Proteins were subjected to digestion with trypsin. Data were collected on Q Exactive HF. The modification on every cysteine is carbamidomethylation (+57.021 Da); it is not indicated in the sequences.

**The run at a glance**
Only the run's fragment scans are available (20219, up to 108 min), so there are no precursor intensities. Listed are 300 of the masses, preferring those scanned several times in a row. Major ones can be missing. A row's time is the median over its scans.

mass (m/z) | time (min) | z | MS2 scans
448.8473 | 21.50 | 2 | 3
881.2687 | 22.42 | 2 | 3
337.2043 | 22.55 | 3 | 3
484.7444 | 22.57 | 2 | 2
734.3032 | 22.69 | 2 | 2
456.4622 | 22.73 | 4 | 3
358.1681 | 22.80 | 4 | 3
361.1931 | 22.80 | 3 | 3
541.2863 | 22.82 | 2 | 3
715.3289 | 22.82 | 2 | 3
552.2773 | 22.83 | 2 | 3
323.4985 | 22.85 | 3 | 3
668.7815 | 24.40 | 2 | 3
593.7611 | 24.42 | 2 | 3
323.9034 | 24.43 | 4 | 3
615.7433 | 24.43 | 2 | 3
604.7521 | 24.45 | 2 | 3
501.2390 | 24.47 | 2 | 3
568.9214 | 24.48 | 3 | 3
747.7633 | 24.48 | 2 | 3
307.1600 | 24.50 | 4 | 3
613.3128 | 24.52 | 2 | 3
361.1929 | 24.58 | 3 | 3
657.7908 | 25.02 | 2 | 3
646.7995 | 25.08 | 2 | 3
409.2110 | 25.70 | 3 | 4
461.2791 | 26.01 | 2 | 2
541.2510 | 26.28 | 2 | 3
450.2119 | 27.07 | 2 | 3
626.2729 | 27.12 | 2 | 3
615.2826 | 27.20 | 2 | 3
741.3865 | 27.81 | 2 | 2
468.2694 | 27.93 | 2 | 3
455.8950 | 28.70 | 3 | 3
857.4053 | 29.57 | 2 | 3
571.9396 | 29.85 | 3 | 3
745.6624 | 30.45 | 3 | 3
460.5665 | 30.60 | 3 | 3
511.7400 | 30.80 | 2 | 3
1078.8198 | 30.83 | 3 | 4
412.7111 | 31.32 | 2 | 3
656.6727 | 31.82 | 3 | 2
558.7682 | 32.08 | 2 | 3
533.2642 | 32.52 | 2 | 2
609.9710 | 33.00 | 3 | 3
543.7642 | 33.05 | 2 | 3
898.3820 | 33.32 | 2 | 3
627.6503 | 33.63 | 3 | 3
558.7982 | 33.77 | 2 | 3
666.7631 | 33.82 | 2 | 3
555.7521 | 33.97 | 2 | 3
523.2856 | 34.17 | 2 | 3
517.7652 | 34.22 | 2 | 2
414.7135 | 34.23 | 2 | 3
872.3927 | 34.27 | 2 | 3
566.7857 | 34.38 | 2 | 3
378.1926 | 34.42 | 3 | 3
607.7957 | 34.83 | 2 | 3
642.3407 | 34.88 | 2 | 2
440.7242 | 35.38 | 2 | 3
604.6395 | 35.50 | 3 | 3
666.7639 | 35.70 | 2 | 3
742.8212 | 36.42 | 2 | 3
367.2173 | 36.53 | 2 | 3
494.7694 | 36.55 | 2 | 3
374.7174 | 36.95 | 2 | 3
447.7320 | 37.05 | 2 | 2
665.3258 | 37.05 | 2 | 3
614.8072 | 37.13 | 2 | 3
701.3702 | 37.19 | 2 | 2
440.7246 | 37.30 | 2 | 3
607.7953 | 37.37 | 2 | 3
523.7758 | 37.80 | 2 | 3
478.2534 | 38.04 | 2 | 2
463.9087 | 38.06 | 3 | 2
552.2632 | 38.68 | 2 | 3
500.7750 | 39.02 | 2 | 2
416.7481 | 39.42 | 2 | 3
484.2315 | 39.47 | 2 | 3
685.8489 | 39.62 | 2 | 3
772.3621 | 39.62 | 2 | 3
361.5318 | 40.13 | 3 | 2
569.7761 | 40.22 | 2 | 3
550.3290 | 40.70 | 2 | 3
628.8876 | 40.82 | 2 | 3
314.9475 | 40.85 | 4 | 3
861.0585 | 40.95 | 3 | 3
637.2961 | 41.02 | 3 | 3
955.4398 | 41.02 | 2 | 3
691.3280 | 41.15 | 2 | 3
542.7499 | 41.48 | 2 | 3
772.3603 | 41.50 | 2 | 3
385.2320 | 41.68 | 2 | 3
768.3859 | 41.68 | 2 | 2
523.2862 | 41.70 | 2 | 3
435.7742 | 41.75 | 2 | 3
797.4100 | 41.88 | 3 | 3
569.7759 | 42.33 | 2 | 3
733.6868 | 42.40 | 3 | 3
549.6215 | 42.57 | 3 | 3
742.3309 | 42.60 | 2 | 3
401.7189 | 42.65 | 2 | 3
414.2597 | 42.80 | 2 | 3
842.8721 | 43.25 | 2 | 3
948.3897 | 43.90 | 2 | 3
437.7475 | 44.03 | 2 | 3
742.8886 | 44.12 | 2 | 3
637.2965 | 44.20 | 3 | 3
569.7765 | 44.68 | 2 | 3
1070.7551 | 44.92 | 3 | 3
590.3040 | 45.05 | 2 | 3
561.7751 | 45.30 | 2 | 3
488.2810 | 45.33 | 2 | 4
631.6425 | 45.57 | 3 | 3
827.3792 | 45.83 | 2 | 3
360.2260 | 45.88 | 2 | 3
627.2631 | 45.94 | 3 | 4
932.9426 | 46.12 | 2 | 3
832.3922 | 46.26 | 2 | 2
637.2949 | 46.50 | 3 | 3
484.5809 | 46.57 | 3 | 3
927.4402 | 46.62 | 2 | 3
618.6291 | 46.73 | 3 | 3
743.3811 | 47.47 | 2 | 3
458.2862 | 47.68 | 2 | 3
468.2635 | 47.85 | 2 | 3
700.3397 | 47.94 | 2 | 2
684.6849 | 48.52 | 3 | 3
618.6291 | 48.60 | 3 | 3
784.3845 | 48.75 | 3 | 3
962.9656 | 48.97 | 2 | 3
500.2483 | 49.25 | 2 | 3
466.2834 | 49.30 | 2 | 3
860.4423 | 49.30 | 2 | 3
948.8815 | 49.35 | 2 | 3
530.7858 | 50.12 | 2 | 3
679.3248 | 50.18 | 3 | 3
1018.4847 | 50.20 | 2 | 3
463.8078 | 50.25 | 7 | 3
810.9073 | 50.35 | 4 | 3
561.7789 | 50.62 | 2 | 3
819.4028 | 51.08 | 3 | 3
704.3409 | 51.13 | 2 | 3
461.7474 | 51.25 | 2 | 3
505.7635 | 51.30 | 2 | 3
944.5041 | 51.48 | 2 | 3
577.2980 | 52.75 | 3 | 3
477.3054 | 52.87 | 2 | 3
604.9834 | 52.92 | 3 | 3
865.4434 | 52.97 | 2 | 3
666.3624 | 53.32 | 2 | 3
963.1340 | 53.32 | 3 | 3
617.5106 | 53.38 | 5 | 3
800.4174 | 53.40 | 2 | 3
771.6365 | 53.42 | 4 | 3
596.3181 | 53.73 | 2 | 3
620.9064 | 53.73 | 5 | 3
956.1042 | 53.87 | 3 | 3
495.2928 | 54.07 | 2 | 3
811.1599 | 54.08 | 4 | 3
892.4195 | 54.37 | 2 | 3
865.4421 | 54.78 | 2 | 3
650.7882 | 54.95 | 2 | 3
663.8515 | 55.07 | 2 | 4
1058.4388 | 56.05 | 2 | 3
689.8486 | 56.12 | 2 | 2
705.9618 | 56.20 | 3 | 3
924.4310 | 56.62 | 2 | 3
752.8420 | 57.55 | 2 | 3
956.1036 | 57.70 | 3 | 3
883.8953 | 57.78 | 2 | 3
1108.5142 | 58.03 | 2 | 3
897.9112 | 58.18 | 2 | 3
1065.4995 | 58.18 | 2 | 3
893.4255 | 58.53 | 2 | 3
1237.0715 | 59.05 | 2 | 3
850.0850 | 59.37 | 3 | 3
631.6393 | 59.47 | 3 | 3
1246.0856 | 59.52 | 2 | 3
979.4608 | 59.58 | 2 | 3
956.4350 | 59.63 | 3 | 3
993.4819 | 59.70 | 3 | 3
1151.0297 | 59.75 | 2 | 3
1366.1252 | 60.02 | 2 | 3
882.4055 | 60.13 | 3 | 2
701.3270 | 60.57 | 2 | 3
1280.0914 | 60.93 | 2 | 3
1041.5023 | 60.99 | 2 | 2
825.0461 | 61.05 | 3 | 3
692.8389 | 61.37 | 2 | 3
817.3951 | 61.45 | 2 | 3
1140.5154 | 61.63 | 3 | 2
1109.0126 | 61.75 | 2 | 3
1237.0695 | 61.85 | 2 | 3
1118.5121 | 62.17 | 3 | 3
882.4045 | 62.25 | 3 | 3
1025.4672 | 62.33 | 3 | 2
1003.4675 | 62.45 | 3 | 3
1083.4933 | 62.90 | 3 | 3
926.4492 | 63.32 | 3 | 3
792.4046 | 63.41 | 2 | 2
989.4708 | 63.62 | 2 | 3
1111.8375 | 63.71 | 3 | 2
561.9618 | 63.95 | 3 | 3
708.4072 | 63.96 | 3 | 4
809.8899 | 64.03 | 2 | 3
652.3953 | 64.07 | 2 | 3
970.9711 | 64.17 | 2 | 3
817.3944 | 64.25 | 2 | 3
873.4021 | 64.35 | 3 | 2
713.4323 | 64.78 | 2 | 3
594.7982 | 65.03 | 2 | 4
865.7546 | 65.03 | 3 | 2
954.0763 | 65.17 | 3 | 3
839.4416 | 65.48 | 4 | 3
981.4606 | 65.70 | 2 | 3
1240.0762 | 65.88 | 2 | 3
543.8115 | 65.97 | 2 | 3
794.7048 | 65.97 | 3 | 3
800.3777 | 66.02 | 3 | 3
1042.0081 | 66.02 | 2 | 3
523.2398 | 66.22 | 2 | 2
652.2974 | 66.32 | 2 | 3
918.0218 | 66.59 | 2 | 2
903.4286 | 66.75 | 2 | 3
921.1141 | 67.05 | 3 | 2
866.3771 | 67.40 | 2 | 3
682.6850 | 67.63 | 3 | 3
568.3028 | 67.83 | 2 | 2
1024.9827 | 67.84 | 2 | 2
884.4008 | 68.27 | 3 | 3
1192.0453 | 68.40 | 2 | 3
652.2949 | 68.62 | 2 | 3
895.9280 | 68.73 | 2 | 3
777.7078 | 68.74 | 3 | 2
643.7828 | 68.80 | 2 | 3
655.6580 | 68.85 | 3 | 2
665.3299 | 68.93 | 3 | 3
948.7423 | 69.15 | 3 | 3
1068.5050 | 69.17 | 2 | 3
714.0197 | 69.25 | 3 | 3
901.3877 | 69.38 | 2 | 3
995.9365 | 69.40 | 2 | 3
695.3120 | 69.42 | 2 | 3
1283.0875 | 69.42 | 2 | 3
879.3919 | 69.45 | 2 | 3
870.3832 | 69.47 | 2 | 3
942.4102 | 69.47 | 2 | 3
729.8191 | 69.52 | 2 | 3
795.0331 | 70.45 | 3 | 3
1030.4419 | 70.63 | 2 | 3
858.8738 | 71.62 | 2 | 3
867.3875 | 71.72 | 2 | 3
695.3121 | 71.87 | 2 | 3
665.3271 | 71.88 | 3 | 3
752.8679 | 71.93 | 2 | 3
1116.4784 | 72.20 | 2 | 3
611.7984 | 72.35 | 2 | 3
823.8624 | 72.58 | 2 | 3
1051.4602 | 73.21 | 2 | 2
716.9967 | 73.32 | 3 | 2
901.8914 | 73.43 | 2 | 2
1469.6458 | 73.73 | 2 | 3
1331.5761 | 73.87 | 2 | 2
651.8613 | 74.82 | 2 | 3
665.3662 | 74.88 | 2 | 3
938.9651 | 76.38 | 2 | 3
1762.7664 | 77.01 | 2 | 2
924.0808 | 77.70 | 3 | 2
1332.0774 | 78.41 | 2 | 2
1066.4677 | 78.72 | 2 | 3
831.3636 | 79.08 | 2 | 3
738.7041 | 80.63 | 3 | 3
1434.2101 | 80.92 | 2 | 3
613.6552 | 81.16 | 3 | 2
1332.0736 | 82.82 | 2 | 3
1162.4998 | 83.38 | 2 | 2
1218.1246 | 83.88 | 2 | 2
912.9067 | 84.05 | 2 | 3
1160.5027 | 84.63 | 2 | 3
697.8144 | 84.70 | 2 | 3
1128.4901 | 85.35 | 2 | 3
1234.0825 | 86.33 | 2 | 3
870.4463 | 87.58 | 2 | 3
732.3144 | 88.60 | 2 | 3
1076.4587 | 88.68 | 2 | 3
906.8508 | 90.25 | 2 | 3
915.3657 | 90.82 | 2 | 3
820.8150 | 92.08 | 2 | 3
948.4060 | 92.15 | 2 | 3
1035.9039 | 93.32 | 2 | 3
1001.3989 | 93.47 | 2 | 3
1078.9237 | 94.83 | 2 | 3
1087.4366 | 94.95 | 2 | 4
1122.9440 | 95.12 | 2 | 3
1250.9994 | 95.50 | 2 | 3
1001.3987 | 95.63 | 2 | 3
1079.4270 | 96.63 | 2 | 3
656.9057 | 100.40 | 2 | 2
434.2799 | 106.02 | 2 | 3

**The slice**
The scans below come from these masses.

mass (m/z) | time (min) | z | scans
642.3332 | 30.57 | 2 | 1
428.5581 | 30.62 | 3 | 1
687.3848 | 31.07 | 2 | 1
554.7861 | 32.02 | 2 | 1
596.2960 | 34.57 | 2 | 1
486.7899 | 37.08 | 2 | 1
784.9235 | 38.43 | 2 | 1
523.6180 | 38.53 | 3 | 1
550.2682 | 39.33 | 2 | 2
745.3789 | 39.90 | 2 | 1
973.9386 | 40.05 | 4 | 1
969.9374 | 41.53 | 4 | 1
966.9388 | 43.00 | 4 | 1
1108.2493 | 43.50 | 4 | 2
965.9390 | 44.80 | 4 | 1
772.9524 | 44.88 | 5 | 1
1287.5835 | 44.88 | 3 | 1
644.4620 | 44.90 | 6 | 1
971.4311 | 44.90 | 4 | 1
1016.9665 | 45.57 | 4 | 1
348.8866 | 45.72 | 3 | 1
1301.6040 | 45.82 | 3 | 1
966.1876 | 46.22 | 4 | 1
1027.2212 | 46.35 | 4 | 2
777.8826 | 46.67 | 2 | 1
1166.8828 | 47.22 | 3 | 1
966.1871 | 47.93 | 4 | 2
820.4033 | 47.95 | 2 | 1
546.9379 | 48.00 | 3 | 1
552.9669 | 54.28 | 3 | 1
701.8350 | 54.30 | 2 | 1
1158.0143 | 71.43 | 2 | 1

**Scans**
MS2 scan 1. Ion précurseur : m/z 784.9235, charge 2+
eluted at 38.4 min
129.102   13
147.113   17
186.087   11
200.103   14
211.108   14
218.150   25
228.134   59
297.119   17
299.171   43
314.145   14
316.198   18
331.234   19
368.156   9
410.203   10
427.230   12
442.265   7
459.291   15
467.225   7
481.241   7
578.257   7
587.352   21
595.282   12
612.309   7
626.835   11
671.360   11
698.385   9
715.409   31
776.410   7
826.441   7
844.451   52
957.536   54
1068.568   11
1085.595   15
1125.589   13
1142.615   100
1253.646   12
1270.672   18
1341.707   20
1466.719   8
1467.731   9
Candidates:
  INAQGQLEQQQLAK (secure, 99%)
Fragment assignments:
y1-H2O 129.102
y1 147.113
internal NA 186.087
internal AQ 200.103
b2-NH3 211.108
y2 218.150
b2 228.134
b3 299.171
internal NAQ 314.145
y3 331.234
b4-NH3 410.203
b4 427.230
y4-NH3 442.265
y4 459.291
b5-NH3 467.225
y5 587.352
b6-NH3 595.282
b6 612.309
y11-H2O²⁺ 626.835
y12²⁺ 671.360
y6-NH3 698.385
y6 715.409
parent-NH3²⁺ 776.410
y7-H2O 826.441
y7 844.451
y8 957.536
y9-NH3 1068.568
y9 1085.595
y10-NH3 1125.589
y10 1142.615
y11-NH3 1253.646
y11 1270.672
y12 1341.707

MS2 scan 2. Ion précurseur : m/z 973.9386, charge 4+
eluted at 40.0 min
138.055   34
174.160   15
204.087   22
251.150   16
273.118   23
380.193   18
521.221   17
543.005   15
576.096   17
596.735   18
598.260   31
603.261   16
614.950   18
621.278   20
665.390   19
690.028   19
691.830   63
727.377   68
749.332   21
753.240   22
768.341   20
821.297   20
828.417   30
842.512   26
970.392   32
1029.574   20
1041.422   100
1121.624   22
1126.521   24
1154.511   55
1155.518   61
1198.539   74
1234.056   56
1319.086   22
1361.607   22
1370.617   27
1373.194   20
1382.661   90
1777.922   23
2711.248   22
Candidates:
  LHEW(diox)DQEALSGQASGGNDNNQVQPDQDVTPTSGTHK (uncertain, 40%)
Fragment assignments:
b2 251.150
internal SGQ 273.118
b3 380.193
b8²⁺ 521.221
b4 598.260
b10²⁺ 621.278
y13²⁺ 691.830
y7 727.377
b13²⁺ 749.332
y8 828.417
b7 970.392
b8 1041.422
y21²⁺ 1126.521
b9 1154.511
b9+i 1155.518
y23²⁺ 1198.539
y24²⁺ 1234.056
y27-NH3²⁺ 1361.607
y13 1382.661

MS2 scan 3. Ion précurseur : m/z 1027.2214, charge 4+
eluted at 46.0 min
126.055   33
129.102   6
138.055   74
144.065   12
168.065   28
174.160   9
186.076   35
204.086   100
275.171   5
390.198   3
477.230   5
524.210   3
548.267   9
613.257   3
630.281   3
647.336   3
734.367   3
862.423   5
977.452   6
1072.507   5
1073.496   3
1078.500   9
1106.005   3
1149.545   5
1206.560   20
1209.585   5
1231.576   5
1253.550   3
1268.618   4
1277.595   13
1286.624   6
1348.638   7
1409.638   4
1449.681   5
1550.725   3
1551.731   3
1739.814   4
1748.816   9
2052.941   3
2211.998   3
Candidates:
  GNSAASAASQQVTLSAGSQTETTAAGATDQSVASDGAK plus O-linked sugar of composition HexNAc3 (+609.238 Da), site not determined (probable, 90%)
Fragment assignments:
y1-H2O 129.102
HexNAc fragment oxonium 138.055
HexNAc fragment oxonium 144.065
HexNAc-2H2O oxonium 168.065
HexNAc-H2O oxonium 186.076
HexNAc oxonium 204.086
y3 275.171
y4 390.198
y5 477.230
y6 548.267
b8-NH3 613.257
b8 630.281
y7 647.336
y8 734.367
y9 862.423
y10 977.452
b12 1072.507
y11 1078.500
y24²⁺ 1106.005
y12 1149.545
y13 1206.560
b14-H2O 1268.618
y14 1277.595
b14 1286.624
y15 1348.638
y16 1449.681
y17 1550.725
y17+i 1551.731
Y0²⁺ 1748.816
y22 2052.941

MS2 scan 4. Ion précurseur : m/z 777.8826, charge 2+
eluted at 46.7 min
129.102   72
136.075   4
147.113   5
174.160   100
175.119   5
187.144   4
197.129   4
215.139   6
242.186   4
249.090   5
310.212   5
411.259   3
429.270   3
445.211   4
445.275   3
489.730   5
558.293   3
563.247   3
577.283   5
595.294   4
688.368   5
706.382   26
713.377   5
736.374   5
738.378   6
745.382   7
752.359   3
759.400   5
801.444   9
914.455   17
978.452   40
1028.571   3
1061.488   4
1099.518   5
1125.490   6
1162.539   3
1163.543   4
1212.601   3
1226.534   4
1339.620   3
Candidates: no peptide assigned

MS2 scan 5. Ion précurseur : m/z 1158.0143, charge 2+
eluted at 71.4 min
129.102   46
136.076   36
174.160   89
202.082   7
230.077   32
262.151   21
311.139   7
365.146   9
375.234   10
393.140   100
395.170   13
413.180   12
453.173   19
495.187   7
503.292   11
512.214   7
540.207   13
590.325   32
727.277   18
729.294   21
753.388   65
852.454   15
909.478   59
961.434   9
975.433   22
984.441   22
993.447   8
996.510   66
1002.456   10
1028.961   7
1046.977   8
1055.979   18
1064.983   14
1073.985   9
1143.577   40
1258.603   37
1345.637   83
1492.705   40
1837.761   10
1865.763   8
Candidates: unassigned

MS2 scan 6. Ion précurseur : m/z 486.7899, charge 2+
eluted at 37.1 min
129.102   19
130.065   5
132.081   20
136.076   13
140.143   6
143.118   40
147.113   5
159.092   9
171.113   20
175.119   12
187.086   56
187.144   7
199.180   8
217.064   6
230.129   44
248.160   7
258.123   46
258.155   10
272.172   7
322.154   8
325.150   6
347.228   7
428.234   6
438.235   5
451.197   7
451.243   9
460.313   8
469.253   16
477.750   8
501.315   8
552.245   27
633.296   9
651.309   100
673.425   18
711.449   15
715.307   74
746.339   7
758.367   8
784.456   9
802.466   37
Candidates:
  AVEGGVLVTK (probable, 95%)
Fragment assignments:
y1-H2O 129.102
a2 143.118
y1 147.113
b2 171.113
y2 248.160
y3 347.228
y4 460.313
y7 673.425
y8-H2O 784.456
y8 802.466

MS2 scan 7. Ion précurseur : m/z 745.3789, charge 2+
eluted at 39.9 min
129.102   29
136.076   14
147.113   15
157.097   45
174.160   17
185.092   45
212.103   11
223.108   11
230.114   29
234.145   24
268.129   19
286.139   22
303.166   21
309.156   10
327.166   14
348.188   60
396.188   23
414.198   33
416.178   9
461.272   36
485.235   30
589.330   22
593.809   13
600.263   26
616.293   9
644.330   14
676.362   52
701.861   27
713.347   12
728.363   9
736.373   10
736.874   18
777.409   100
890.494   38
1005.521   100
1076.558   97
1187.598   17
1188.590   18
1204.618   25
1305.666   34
Candidates:
  SPTQADITSQINSK (secure, 99%)
Fragment assignments:
y1-H2O 129.102
y1 147.113
a2 157.097
b2 185.092
internal TQ-H2O 212.103
internal TQ 230.114
y2 234.145
b3-H2O 268.129
b3 286.139
internal PTQ-H2O 309.156
internal PTQ 327.166
y3 348.188
b4-H2O 396.188
b4 414.198
internal TQAD 416.178
y4 461.272
b5 485.235
y5 589.330
y11-H2O²⁺ 593.809
b6 600.263
y12-H2O²⁺ 644.330
y6 676.362
y13²⁺ 701.861
b7 713.347
parent-H2O²⁺ 736.373
y7 777.409
y8 890.494
y9 1005.521
y10 1076.558
y11-NH3 1187.598
y11 1204.618
y12 1305.666

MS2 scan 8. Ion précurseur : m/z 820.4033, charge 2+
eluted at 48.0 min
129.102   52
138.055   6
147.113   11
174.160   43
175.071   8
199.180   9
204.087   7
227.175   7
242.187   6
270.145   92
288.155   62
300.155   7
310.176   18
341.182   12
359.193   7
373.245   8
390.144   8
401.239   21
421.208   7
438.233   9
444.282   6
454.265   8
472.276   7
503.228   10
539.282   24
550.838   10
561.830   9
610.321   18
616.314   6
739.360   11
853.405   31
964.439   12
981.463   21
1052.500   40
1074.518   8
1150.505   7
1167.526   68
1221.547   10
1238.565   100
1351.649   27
Candidates:
  SSIIADAQNEATQYK with an M+1 precursor (secure, 99%)
Fragment assignments:
y1-H2O 129.102
y1 147.113
b2 175.071
internal II-CO 199.180
internal II 227.175
b3-H2O 270.145
b3 288.155
internal IAD 300.155
y2 310.176
a4 373.245
b4 401.239
y3-NH3 421.208
y3 438.233
a5 444.282
b5-H2O 454.265
b5 472.276
y4 539.282
y5 610.321
y6 739.360
y7 853.405
y8-NH3 964.439
y8 981.463
y9 1052.500
y10-NH3 1150.505
y10 1167.526
y11-NH3 1221.547
y11 1238.565
y12 1351.649

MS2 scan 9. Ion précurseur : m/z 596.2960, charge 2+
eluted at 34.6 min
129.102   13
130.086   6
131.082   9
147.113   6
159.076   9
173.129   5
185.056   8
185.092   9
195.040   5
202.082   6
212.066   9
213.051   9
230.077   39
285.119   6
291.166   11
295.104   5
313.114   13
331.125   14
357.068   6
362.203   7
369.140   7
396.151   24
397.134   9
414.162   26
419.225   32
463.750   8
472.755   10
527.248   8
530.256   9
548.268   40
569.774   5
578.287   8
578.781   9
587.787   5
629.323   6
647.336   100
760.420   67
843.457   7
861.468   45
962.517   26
Candidates:
  DNTTIVEGAGSK (secure, 99%)
Fragment assignments:
y1-H2O 129.102
y1-NH3 130.086
y1 147.113
a2 202.082
b2-H2O 212.066
b2-NH3 213.051
b2 230.077
y3 291.166
b3-H2O 313.114
b3 331.125
y4 362.203
b4-H2O 414.162
y5 419.225
y10-H2O²⁺ 472.755
b5-H2O 527.248
y6-H2O 530.256
y6 548.268
parent-NH3²⁺ 587.787
y7-H2O 629.323
y7 647.336
y8 760.420
y9-H2O 843.457
y9 861.468
y10 962.517

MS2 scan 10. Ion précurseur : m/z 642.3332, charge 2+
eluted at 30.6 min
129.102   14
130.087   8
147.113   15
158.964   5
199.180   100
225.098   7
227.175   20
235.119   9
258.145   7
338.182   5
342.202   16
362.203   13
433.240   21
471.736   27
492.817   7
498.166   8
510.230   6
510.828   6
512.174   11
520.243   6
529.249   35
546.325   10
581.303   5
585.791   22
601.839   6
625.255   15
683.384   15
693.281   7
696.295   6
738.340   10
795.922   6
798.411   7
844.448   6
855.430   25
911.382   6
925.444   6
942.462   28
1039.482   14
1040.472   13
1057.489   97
Candidates:
  LIDSGDHIASQK (secure, 99%)
Fragment assignments:
y1-H2O 129.102
y1-NH3 130.087
y1 147.113
a2 199.180
b2 227.175
y2-NH3 258.145
b3 342.202
y3 362.203
y4 433.240
y9²⁺ 471.736
y10-H2O²⁺ 520.243
y10²⁺ 529.249
y5 546.325
y11²⁺ 585.791
y6 683.384
b7 738.340
y7 798.411
y8 855.430
y9-NH3 925.444
y9 942.462
y10-H2O 1039.482
y10-NH3 1040.472
y10 1057.489

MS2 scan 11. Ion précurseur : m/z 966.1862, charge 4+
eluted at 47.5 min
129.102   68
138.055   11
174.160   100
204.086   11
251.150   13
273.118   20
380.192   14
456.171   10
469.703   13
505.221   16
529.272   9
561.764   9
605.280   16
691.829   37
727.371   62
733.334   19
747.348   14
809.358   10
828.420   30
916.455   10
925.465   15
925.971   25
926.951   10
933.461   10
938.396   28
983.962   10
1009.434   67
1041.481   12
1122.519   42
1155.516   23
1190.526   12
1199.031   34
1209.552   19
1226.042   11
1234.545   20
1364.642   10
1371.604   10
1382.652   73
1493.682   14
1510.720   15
Candidates:
  LHEWDQEALSGQASGGNDNN(deam)QVQPDQDVTPTSGTHK (uncertain, 50%)
  LHEWDQEALSGQASGGNDN(deam)NQVQPDQDVTPTSGTHK (outside chance, 35%)
  LHEWDQEALSGQASGGN(deam)DNNQVQPDQDVTPTSGTHK (outside chance, 5%)
Fragment assignments (first sequence):
y1-H2O 129.102
b2 251.150
internal SGQ 273.118
b3 380.192
internal PDQD 456.171
b7²⁺ 469.703
b8²⁺ 505.221
y5 529.272
b9²⁺ 561.764
b10²⁺ 605.280
y13²⁺ 691.829
y7 727.371
b13²⁺ 733.334
y14-NH3²⁺ 747.348
b6 809.358
y8 828.420
b7 938.396
y18²⁺ 983.962
b8 1009.434
b9 1122.519
y22²⁺ 1155.516
y23-NH3²⁺ 1190.526
y23²⁺ 1199.031
b10 1209.552
y24-NH3²⁺ 1226.042
y24²⁺ 1234.545
y13-H2O 1364.642
y13 1382.652
y14-NH3 1493.682
y14 1510.720

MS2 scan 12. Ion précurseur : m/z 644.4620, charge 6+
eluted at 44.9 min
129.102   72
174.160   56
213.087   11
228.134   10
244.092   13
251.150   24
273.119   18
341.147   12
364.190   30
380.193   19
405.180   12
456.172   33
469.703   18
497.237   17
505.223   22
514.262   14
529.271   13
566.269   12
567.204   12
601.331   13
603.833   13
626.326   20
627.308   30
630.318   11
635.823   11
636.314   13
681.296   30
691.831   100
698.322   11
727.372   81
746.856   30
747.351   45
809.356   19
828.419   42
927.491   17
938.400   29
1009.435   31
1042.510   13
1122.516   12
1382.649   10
Candidates:
  LHEWDQEALSGQASGGNDNNQVQPDQDVTPTSGTHK with an M+1 precursor (favoured, 80%)
Fragment assignments:
y1-H2O 129.102
internal PD 213.087
internal QV 228.134
internal DQ 244.092
b2 251.150
internal SGQ 273.119
b5²⁺ 341.147
y7²⁺ 364.190
b3 380.193
b6²⁺ 405.180
internal PDQD 456.172
b7²⁺ 469.703
b8²⁺ 505.223
y5 529.271
b4 566.269
y6 630.318
b5 681.296
y13²⁺ 691.831
y7 727.372
y14-H2O²⁺ 746.856
y14-NH3²⁺ 747.351
b6 809.356
y8 828.419
y9 927.491
b7 938.400
b8 1009.435
y10 1042.510
b9 1122.516
y13 1382.649

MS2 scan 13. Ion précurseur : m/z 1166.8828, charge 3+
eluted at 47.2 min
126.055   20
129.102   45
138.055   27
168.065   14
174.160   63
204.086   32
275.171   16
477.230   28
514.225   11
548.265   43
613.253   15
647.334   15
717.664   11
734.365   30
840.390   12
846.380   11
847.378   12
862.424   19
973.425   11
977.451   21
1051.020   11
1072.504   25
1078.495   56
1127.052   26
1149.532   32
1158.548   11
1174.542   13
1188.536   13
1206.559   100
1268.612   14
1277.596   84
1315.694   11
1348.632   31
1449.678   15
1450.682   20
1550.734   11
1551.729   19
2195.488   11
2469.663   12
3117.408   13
Candidates:
  GNSAASAASQQVTLSAGSQTETTAAGATDQSVASDGAK with an M+2 precursor (probable, 90%)
Fragment assignments:
y1-H2O 129.102
y3 275.171
y5 477.230
y6 548.265
b8-NH3 613.253
y7 647.334
y8 734.365
y18²⁺ 840.390
y9 862.424
b11 973.425
y10 977.451
b12 1072.504
y11 1078.495
y12 1149.532
y13-H2O 1188.536
y13 1206.559
b14-H2O 1268.612
y14 1277.596
y15 1348.632
y16 1449.678
y16+i 1450.682
y17 1550.734
y17+i 1551.729

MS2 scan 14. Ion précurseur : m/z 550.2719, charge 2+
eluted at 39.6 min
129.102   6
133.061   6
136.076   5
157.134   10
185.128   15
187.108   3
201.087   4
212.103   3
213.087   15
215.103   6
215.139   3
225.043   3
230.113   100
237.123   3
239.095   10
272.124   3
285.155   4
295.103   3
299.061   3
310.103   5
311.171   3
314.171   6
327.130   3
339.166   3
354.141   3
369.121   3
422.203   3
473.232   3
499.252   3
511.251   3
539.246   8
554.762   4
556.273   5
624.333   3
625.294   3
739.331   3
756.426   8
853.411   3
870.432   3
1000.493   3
Candidates:
  IAEANGLSNPN (secure, 99%)
Fragment assignments:
y1 133.061
a2 157.134
b2 185.128
internal AE 201.087
y2-H2O 212.103
y2-NH3 213.087
y2 230.113
internal AEA 272.124
internal NGL 285.155
b3 314.171
y3-NH3 327.130
b5 499.252
b6-NH3 539.246
b6 556.273
b9-NH3 853.411
b9 870.432

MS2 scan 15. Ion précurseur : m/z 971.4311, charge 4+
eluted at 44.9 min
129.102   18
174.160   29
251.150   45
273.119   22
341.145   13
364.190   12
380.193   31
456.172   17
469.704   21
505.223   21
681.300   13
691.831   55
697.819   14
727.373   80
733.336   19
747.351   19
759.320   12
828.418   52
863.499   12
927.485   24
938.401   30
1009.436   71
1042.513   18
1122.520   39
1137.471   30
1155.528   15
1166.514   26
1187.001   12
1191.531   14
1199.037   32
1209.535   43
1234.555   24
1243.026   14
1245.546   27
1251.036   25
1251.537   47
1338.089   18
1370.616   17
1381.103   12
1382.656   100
Candidates:
  LHEWDQEALSGQASGGNDNNQVQPDQDVTPTSGTHK with a sodium ion in place of a proton (+21.982 Da); the site is not settled (uncertain, 40%)
Fragment assignments:
y1-H2O 129.102
b2 251.150
internal SGQ 273.119
internal QPD 341.145
y7²⁺ 364.190
b3 380.193
internal PDQD 456.172
b7²⁺ 469.704
b8²⁺ 505.223
b5 681.300
y13²⁺ 691.831
b12²⁺ 697.819
y7 727.373
b13²⁺ 733.336
y14-NH3²⁺ 747.351
y8 828.418
y9 927.485
b7 938.401
b8 1009.436
y10 1042.513
b9 1122.520
b21²⁺ 1137.471
b22²⁺ 1187.001
b10-H2O 1191.531
b23²⁺ 1251.036
b23²⁺+i 1251.537
y27²⁺ 1381.103
y13 1382.656

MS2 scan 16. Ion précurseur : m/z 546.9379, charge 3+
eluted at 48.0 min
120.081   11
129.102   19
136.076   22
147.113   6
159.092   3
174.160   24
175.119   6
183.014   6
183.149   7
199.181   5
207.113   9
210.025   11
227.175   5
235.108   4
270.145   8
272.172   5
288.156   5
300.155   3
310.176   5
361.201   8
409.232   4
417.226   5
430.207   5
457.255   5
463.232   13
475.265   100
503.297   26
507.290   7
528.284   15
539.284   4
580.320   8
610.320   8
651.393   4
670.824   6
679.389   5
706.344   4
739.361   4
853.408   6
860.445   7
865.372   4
Candidates:
  SSIIADAQNEATQYK (secure, 99%)
Fragment assignments:
y1-H2O 129.102
immonium Y 136.076
y1 147.113
y4²⁺ 270.145
b3 288.156
y2 310.176
y4 539.284
y5 610.320
y6 739.361
y7 853.408

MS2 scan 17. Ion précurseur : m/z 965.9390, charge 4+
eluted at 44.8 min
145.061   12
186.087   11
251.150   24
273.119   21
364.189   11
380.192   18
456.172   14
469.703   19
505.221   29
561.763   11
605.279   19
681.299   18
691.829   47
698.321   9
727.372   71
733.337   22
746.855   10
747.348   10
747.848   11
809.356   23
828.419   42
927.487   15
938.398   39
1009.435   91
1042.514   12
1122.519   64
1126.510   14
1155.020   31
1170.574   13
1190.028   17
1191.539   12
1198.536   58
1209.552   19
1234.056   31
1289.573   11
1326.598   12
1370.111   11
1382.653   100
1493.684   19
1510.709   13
Candidates:
  LHEWDQEALSGQASGGNDNNQVQPDQDVTPTSGTHK (secure, 99%)
Fragment assignments:
internal SG 145.061
internal GQ 186.087
b2 251.150
internal SGQ 273.119
y7²⁺ 364.189
b3 380.192
internal PDQD 456.172
b7²⁺ 469.703
b8²⁺ 505.221
b9²⁺ 561.763
b10²⁺ 605.279
b5 681.299
y13²⁺ 691.829
y7 727.372
b13²⁺ 733.337
y14-H2O²⁺ 746.855
y14-NH3²⁺ 747.348
y14-NH3²⁺+i 747.848
b6 809.356
y8 828.419
y9 927.487
b7 938.398
b8 1009.435
y10 1042.514
b9 1122.519
y21²⁺ 1126.510
y22²⁺ 1155.020
y11 1170.574
y23-NH3²⁺ 1190.028
b10-H2O 1191.539
y23²⁺ 1198.536
b10 1209.552
y24²⁺ 1234.056
y25-NH3²⁺ 1289.573
y26²⁺ 1326.598
y27²⁺ 1370.111
y13 1382.653
y14-NH3 1493.684
y14 1510.709

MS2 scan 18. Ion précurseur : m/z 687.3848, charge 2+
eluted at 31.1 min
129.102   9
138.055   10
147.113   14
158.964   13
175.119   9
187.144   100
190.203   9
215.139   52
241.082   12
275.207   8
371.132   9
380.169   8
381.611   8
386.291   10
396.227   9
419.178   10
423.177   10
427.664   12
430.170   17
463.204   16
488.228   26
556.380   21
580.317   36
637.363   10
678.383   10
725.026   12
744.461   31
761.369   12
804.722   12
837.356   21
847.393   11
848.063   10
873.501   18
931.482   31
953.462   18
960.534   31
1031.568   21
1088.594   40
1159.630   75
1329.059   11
Candidates:
  TLAGASESTPAIKK (secure, 99%)
Fragment assignments:
y1-H2O 129.102
y1 147.113
a2 187.144
b2 215.139
y2 275.207
b5-H2O 396.227
y5 556.380
y12²⁺ 580.317
parent-H2O²⁺ 678.383
y7 744.461
y8 873.501
y9 960.534
y10 1031.568
y11 1088.594
y12 1159.630

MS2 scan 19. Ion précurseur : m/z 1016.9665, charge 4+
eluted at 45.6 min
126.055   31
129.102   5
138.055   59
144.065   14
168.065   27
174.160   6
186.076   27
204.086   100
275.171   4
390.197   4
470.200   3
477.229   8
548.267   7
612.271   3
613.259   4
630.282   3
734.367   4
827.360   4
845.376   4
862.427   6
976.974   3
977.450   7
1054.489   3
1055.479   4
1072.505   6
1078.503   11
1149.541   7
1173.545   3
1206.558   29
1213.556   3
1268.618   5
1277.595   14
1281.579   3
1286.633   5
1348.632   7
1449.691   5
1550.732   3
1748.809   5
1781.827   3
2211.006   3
Candidates:
  GNSAASAASQQVTLSAGSQTETTAAGATDQSVASDGAK, carrying O-linked sugar of composition HexNAc2Hex1 (+568.212 Da) at an undetermined site (probable, 90%)
Fragment assignments:
y1-H2O 129.102
HexNAc fragment oxonium 138.055
HexNAc fragment oxonium 144.065
HexNAc-2H2O oxonium 168.065
HexNAc-H2O oxonium 186.076
HexNAc oxonium 204.086
y3 275.171
y4 390.197
b6-H2O 470.200
y5 477.229
y6 548.267
b8-H2O 612.271
b8-NH3 613.259
b8 630.282
y8 734.367
b10-H2O 827.360
b10 845.376
y9 862.427
y10 977.450
b12-H2O 1054.489
b12-NH3 1055.479
b12 1072.505
y11 1078.503
y12 1149.541
b13 1173.545
y13 1206.558
b14-H2O 1268.618
y14 1277.595
b14 1286.633
y15 1348.632
y16 1449.691
y17 1550.732
Y0²⁺ 1748.809
y24 2211.006

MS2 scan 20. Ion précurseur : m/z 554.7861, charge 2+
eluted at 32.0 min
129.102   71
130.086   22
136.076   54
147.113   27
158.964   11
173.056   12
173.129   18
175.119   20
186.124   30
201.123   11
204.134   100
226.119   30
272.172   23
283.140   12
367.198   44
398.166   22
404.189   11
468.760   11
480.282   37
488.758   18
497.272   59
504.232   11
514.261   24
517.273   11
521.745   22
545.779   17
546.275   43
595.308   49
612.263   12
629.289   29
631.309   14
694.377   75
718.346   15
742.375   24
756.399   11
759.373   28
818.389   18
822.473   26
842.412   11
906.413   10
Candidates:
  DGNKVDLYGK (secure, 99%)
Fragment assignments:
y1-H2O 129.102
y1-NH3 130.086
immonium Y 136.076
y1 147.113
b2 173.056
y2-H2O 186.124
y2 204.134
y3 367.198
b4-NH3 398.166
y8²⁺ 468.760
y4 480.282
y9-NH3²⁺ 488.758
y9²⁺ 497.272
b5 514.261
parent-H2O²⁺ 545.779
parent-NH3²⁺ 546.275
y5 595.308
b6-NH3 612.263
b6 629.289
y6 694.377
b7 742.375
y7 822.473

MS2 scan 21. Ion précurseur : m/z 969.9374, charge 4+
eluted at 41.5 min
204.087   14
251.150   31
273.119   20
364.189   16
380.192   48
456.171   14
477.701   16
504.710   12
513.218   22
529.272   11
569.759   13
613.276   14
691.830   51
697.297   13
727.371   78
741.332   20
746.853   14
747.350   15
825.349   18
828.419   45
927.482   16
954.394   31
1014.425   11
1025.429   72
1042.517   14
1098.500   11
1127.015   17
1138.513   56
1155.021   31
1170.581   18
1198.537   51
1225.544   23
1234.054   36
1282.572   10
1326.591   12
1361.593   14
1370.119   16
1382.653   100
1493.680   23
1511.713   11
Against scan 17, this peptide measures about 15.99 Da heavier. The peaks in common include scan 17's y11, y13, y13²⁺, y22²⁺, y23²⁺, y24²⁺, y26²⁺ and y27²⁺. Shifted by that mass, divided by the ion's charge: that scan's b5 to 697.297, b6 to 825.349, b7 to 954.394, b7²⁺ to 477.701, b8 to 1025.429.
Candidates:
  LHEW(ox)DQEALSGQASGGNDNNQVQPDQDVTPTSGTHK (favoured, 75%)
Fragment assignments:
b2 251.150
internal SGQ 273.119
y7²⁺ 364.189
b3 380.192
internal PDQD 456.171
b7²⁺ 477.701
b8-NH3²⁺ 504.710
b8²⁺ 513.218
y5 529.272
b9²⁺ 569.759
b10²⁺ 613.276
y13²⁺ 691.830
b5 697.297
y7 727.371
b13²⁺ 741.332
y14-H2O²⁺ 746.853
y14-NH3²⁺ 747.350
b6 825.349
y8 828.419
y9 927.482
b7 954.394
b8 1025.429
y10 1042.517
b9 1138.513
y22²⁺ 1155.021
y11 1170.581
y23²⁺ 1198.537
b10 1225.544
y24²⁺ 1234.054
b11 1282.572
y26²⁺ 1326.591
y27-NH3²⁺ 1361.593
y27²⁺ 1370.119
y13 1382.653
y14-NH3 1493.680

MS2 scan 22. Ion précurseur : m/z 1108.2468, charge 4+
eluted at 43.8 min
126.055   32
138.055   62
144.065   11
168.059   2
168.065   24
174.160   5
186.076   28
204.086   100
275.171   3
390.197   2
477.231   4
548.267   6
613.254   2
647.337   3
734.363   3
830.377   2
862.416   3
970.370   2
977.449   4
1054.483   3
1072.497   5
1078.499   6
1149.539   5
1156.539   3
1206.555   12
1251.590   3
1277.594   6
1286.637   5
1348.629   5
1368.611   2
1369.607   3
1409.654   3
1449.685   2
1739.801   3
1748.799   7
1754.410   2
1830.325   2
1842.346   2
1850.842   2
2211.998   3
Candidates:
  GNSAASAASQQVTLSAGSQTETTAAGATDQSVASDGAK plus O-linked sugar of composition HexNAc3Hex2 (+933.344 Da), site not determined (probable, 90%)
Fragment assignments:
HexNAc fragment oxonium 138.055
HexNAc fragment oxonium 144.065
HexNAc-2H2O oxonium 168.065
HexNAc-H2O oxonium 186.076
HexNAc oxonium 204.086
y3 275.171
y4 390.197
y5 477.231
y6 548.267
b8-NH3 613.254
y7 647.337
y8 734.363
y9 862.416
y10 977.449
b12-H2O 1054.483
b12 1072.497
y11 1078.499
y12 1149.539
b13-NH3 1156.539
y13 1206.555
y14 1277.594
b14 1286.637
y15 1348.629
y16 1449.685
Y0²⁺ 1748.799

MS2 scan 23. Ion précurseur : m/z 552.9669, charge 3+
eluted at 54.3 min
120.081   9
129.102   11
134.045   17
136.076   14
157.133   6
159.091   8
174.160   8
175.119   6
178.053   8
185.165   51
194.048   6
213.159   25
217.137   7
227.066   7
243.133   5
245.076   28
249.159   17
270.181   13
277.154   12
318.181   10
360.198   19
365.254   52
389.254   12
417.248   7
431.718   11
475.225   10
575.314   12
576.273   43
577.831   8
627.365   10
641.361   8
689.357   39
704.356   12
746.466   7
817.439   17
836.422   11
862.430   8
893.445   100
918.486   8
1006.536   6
Candidates:
  YLVLHEKDIVAIED (uncertain, 60%)
Fragment assignments:
y1 134.045
immonium Y 136.076
y2-H2O 245.076
a2 249.159
b2 277.154
y10-NH3²⁺ 576.273
b11²⁺ 641.361

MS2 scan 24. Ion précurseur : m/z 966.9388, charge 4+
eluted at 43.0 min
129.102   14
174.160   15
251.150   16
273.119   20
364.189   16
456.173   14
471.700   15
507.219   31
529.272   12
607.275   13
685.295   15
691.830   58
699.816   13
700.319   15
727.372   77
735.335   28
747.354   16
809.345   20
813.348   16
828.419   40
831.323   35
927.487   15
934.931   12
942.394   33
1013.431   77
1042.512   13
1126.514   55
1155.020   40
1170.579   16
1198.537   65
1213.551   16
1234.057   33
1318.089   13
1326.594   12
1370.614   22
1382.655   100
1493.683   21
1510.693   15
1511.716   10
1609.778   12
Compared with scan 17, this peptide measures about 4.00 Da heavier. The peaks in common include that scan's y10, y11, y13, y13²⁺, y22²⁺, y23²⁺, y24²⁺ and y26²⁺. Moved by the same mass, divided by the ion's charge: scan 17's b5 to 685.295, b6 to 813.348, b7 to 942.394, b7²⁺ to 471.700, b8 to 1013.431.
Candidates:
  LHEW(kyn)DQEALSGQASGGNDNNQVQPDQDVTPTSGTHK (probable, 85%)
Fragment assignments:
y1-H2O 129.102
b2 251.150
internal SGQ 273.119
y7²⁺ 364.189
internal PDQD 456.173
b7²⁺ 471.700
b8²⁺ 507.219
y5 529.272
b10²⁺ 607.275
b5 685.295
y13²⁺ 691.830
b12²⁺ 699.816
b12²⁺+i 700.319
y7 727.372
b13²⁺ 735.335
b6 813.348
y8 828.419
y9 927.487
b7 942.394
b8 1013.431
y10 1042.512
b9 1126.514
y22²⁺ 1155.020
y11 1170.579
y23²⁺ 1198.537
b10 1213.551
y24²⁺ 1234.057
y26-NH3²⁺ 1318.089
y26²⁺ 1326.594
y13 1382.655
y14-NH3 1493.683
y15 1609.778

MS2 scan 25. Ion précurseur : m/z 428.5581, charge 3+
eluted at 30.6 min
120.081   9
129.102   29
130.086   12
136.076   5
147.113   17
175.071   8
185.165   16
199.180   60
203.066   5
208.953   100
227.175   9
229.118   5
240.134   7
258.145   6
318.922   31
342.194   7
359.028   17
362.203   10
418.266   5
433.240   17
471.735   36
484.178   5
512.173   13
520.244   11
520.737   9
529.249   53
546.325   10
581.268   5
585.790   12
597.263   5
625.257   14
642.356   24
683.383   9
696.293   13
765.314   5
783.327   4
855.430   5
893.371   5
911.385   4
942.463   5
Same neutral mass as scan 10, at another charge and at about the same time. The peaks in common include that scan's y4, y5, y6, y8, y9, y9²⁺, y10²⁺ and y11²⁺.
Candidates:
  LIDSGDHIASQK (secure, 99%)
Fragment assignments:
y1-H2O 129.102
y1-NH3 130.086
y1 147.113
internal DS-CO 175.071
a2 199.180
internal DS 203.066
b2 227.175
internal ID 229.118
y2-NH3 258.145
y6²⁺ 342.194
y3 362.203
y4 433.240
y9²⁺ 471.735
y10-H2O²⁺ 520.244
y10-NH3²⁺ 520.737
y10²⁺ 529.249
y5 546.325
y11²⁺ 585.790
y6 683.383
y8 855.430
y9 942.463

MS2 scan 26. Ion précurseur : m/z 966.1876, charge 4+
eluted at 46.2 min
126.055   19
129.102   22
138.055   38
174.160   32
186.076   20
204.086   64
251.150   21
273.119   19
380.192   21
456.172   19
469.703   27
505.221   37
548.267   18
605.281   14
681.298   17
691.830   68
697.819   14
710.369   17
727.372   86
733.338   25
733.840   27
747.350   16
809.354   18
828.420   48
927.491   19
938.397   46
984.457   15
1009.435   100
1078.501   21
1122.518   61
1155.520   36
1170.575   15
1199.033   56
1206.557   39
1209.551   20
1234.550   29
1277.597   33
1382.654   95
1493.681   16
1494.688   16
Candidates:
  LHEWDQEALSGQASGGNDNN(deam)QVQPDQDVTPTSGTHK (outside chance, 25%)
  LHEWDQEALSGQASGGNDN(deam)NQVQPDQDVTPTSGTHK (outside chance, 25%)
  LHEWDQEALSGQASGGN(deam)DNNQVQPDQDVTPTSGTHK (outside chance, 25%)
Fragment assignments (first sequence):
y1-H2O 129.102
b2 251.150
internal SGQ 273.119
b3 380.192
internal PDQD 456.172
b7²⁺ 469.703
b8²⁺ 505.221
b10²⁺ 605.281
b5 681.298
y13²⁺ 691.830
b12²⁺ 697.819
y7 727.372
b13²⁺ 733.338
b13²⁺+i 733.840
y14-NH3²⁺ 747.350
b6 809.354
y8 828.420
y9 927.491
b7 938.397
b8 1009.435
b9 1122.518
y22²⁺ 1155.520
y11 1170.575
y23²⁺ 1199.033
b10 1209.551
y24²⁺ 1234.550
y13 1382.654
y14-NH3 1493.681
y14-NH3+i 1494.688

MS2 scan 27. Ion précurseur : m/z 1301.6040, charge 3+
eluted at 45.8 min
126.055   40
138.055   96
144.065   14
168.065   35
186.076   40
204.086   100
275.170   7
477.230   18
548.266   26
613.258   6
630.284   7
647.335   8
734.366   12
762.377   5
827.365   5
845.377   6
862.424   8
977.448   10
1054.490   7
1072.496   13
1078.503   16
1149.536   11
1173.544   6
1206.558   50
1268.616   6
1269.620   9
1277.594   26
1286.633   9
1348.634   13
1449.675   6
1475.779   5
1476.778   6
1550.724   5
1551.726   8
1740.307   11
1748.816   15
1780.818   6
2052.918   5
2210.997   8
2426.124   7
Candidates:
  GNSAASAASQQVTLSAGSQTETTAAGATDQSVASDGAK + O-linked sugar of composition HexNAc2 (+406.159 Da) (site open) (probable, 90%)
Fragment assignments:
HexNAc fragment oxonium 138.055
HexNAc fragment oxonium 144.065
HexNAc-2H2O oxonium 168.065
HexNAc-H2O oxonium 186.076
HexNAc oxonium 204.086
y3 275.170
y5 477.230
y6 548.266
b8-NH3 613.258
b8 630.284
y7 647.335
y8 734.366
b10-H2O 827.365
b10 845.377
y9 862.424
y10 977.448
b12-H2O 1054.490
b12 1072.496
y11 1078.503
y12 1149.536
b13 1173.544
y13 1206.558
b14-H2O 1268.616
b14-H2O+i 1269.620
y14 1277.594
b14 1286.633
y15 1348.634
y16 1449.675
y17 1550.724
y17+i 1551.726
Y0²⁺ 1748.816
y19 1780.818
y22 2052.918
y24 2210.997

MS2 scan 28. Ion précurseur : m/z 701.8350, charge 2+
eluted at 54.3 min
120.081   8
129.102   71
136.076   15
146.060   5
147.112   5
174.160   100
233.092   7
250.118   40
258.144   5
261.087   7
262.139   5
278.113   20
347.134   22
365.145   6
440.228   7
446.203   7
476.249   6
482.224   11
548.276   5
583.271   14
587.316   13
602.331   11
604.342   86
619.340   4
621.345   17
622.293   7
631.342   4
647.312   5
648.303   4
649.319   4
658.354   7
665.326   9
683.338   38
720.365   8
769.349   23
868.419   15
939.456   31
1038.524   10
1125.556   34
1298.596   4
Candidates:
  NYSVAVWTGYDK (secure, 99%)
Fragment assignments:
y1-H2O 129.102
immonium Y 136.076
y1 147.112
a2 250.118
internal SVA 258.144
b2-NH3 261.087
y2 262.139
b2 278.113
b3-H2O 347.134
b3 365.145
b4-H2O 446.203
y4 482.224
y5 583.271
y6 769.349
y7 868.419
y8 939.456
y9 1038.524
y10 1125.556

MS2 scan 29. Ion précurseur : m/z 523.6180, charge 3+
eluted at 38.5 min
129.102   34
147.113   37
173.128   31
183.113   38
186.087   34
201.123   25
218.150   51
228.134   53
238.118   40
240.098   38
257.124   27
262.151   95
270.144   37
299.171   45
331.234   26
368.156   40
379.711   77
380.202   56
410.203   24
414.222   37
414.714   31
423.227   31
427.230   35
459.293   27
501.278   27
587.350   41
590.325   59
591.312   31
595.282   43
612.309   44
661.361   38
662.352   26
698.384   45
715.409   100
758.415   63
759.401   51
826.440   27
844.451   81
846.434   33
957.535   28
The same neutral mass as scan 1, in a different charge state and at about the same time. Shared peaks include that scan's y1, y2, y3, y4, y5, y6, y7 and y8.
Candidates:
  INAQGQLEQQQLAK (secure, 99%)
Fragment assignments:
y1-H2O 129.102
y1 147.113
internal NA 186.087
y2-NH3 201.123
y2 218.150
b2 228.134
internal QQ 257.124
b3 299.171
y3 331.234
b4-NH3 410.203
b4 427.230
y4 459.293
y5 587.350
b6-NH3 595.282
b6 612.309
y12-H2O²⁺ 662.352
y6-NH3 698.384
y6 715.409
y7-H2O 826.440
y7 844.451
y8 957.535

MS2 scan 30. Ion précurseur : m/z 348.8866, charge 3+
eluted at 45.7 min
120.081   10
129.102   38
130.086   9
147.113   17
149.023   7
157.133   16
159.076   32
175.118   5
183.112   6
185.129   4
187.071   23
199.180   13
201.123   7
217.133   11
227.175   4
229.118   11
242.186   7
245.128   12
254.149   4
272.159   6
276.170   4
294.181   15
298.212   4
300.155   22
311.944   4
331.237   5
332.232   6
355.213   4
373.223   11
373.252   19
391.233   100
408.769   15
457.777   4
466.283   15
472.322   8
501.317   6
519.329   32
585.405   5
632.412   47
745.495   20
Candidates:
  IDAIIKPFK (secure, 99%)
Fragment assignments:
immonium F 120.081
y1-H2O 129.102
y1-NH3 130.086
y1 147.113
internal AI-CO 157.133
internal DA-CO 159.076
internal AI 185.129
internal DA 187.071
internal II-CO 199.180
a2 201.123
internal PF-CO 217.133
internal II 227.175
b2 229.118
internal IK 242.186
internal PF 245.128
a3 272.159
y2-H2O 276.170
y2 294.181
internal AII 298.212
b3 300.155
y3-H2O 373.223
y6²⁺ 373.252
y3 391.233
y7²⁺ 408.769
y8²⁺ 466.283
y4-H2O 501.317
y4 519.329
y5 632.412
y6 745.495

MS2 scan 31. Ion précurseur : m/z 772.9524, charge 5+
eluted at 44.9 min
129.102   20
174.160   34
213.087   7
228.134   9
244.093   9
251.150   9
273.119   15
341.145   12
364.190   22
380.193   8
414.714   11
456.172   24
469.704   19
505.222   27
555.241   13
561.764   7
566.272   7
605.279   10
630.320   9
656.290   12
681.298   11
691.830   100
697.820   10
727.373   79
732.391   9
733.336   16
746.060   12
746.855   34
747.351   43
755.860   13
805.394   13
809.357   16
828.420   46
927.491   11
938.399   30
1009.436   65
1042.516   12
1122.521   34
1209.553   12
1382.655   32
Same neutral mass as scan 17, at another charge and at about the same time. The peaks in common include that scan's b13²⁺, y7, y7²⁺, y8, y9, y10, y13 and y13²⁺.
Candidates:
  LHEWDQEALSGQASGGNDNNQVQPDQDVTPTSGTHK (secure, 99%)
Fragment assignments:
y1-H2O 129.102
internal PD 213.087
internal QV 228.134
internal DQ 244.093
b2 251.150
internal SGQ 273.119
internal QPD 341.145
y7²⁺ 364.190
b3 380.193
y8²⁺ 414.714
internal PDQD 456.172
b7²⁺ 469.704
b8²⁺ 505.222
internal PDQDV 555.241
b9²⁺ 561.764
b4 566.272
b10²⁺ 605.279
y6 630.320
internal PDQDVT 656.290
b5 681.298
y13²⁺ 691.830
b12²⁺ 697.820
y7 727.373
b13²⁺ 733.336
y14-H2O²⁺ 746.855
y14-NH3²⁺ 747.351
y14²⁺ 755.860
y15²⁺ 805.394
b6 809.357
y8 828.420
y9 927.491
b7 938.399
b8 1009.436
y10 1042.516
b9 1122.521
b10 1209.553
y13 1382.655

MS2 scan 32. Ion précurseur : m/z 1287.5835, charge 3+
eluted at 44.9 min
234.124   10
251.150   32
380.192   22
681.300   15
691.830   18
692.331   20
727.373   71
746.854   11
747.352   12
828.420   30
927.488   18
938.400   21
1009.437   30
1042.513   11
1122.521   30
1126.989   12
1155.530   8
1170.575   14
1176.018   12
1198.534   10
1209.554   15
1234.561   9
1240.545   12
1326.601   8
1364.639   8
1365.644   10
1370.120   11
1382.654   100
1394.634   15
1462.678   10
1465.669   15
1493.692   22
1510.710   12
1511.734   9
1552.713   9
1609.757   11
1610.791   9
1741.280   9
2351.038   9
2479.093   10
Same neutral mass as scan 17, at another charge and at about the same time. The peaks in common include scan 17's y10, y11, y13, y13²⁺, y14, y23²⁺, y26²⁺ and y27²⁺.
Candidates:
  LHEWDQEALSGQASGGNDNNQVQPDQDVTPTSGTHK (secure, 99%)
Fragment assignments:
b2 251.150
b3 380.192
b5 681.300
y13²⁺ 691.830
y13²⁺+i 692.331
y7 727.373
y14-H2O²⁺ 746.854
y14-NH3²⁺ 747.352
y8 828.420
y9 927.488
b7 938.400
b8 1009.437
y10 1042.513
b9 1122.521
y11 1170.575
b22²⁺ 1176.018
y23²⁺ 1198.534
b10 1209.554
y26²⁺ 1326.601
y13-H2O 1364.639
y13-H2O+i 1365.644
y27²⁺ 1370.120
y13 1382.654
b12 1394.634
b13 1465.669
y14-NH3 1493.692
y14 1510.710
b14 1552.713
y33²⁺ 1741.280
b22 2351.038
b23 2479.093

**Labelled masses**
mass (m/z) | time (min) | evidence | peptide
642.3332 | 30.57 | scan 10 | LIDSGDHIASQK
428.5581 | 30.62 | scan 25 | LIDSGDHIASQK
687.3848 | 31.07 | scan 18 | TLAGASESTPAIKK
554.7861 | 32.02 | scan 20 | DGNKVDLYGK
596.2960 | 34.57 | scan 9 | DNTTIVEGAGSK
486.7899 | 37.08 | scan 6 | AVEGGVLVTK
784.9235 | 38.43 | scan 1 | INAQGQLEQQQLAK
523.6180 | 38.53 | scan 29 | INAQGQLEQQQLAK
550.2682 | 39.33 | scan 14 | IAEANGLSNPN
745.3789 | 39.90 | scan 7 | SPTQADITSQINSK
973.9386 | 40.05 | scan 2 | LHEW(diox)DQEALSGQASGGNDNNQVQPDQDVTPTSGTHK (only a guess)
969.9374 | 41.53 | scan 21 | LHEW(ox)DQEALSGQASGGNDNNQVQPDQDVTPTSGTHK (uncertain)
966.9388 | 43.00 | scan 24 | LHEW(kyn)DQEALSGQASGGNDNNQVQPDQDVTPTSGTHK
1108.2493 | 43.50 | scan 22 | GNSAASAASQQVTLSAGSQTETTAAGATDQSVASDGAK, carrying O-linked sugar of composition HexNAc3Hex2 (+933.344 Da) at an undetermined site
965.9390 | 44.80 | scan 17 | LHEWDQEALSGQASGGNDNNQVQPDQDVTPTSGTHK
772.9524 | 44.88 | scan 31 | LHEWDQEALSGQASGGNDNNQVQPDQDVTPTSGTHK
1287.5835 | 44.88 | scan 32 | LHEWDQEALSGQASGGNDNNQVQPDQDVTPTSGTHK
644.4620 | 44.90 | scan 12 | LHEWDQEALSGQASGGNDNNQVQPDQDVTPTSGTHK with an M+1 precursor (uncertain)
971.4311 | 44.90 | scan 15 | LHEWDQEALSGQASGGNDNNQVQPDQDVTPTSGTHK + a sodium ion in place of a proton (+21.982 Da) (site open) (only a guess)
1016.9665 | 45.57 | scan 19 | GNSAASAASQQVTLSAGSQTETTAAGATDQSVASDGAK plus O-linked sugar of composition HexNAc2Hex1 (+568.212 Da), site not determined
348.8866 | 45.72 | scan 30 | IDAIIKPFK
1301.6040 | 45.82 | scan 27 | GNSAASAASQQVTLSAGSQTETTAAGATDQSVASDGAK + O-linked sugar of composition HexNAc2 (+406.159 Da) (site open)
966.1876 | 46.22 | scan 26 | LHEWDQEALSGQASGGNDNN(deam)QVQPDQDVTPTSGTHK (only a guess)
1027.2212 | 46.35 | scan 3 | GNSAASAASQQVTLSAGSQTETTAAGATDQSVASDGAK with O-linked sugar of composition HexNAc3 (+609.238 Da) (unlocalised)
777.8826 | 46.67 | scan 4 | unknown
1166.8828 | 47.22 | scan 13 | GNSAASAASQQVTLSAGSQTETTAAGATDQSVASDGAK with an M+2 precursor
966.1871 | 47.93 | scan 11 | LHEWDQEALSGQASGGNDNN(deam)QVQPDQDVTPTSGTHK (site uncertain)
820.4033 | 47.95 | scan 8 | SSIIADAQNEATQYK with an M+1 precursor
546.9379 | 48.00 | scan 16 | SSIIADAQNEATQYK
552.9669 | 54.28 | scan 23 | YLVLHEKDIVAIED (uncertain)
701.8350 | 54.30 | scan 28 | NYSVAVWTGYDK
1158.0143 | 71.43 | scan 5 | unknown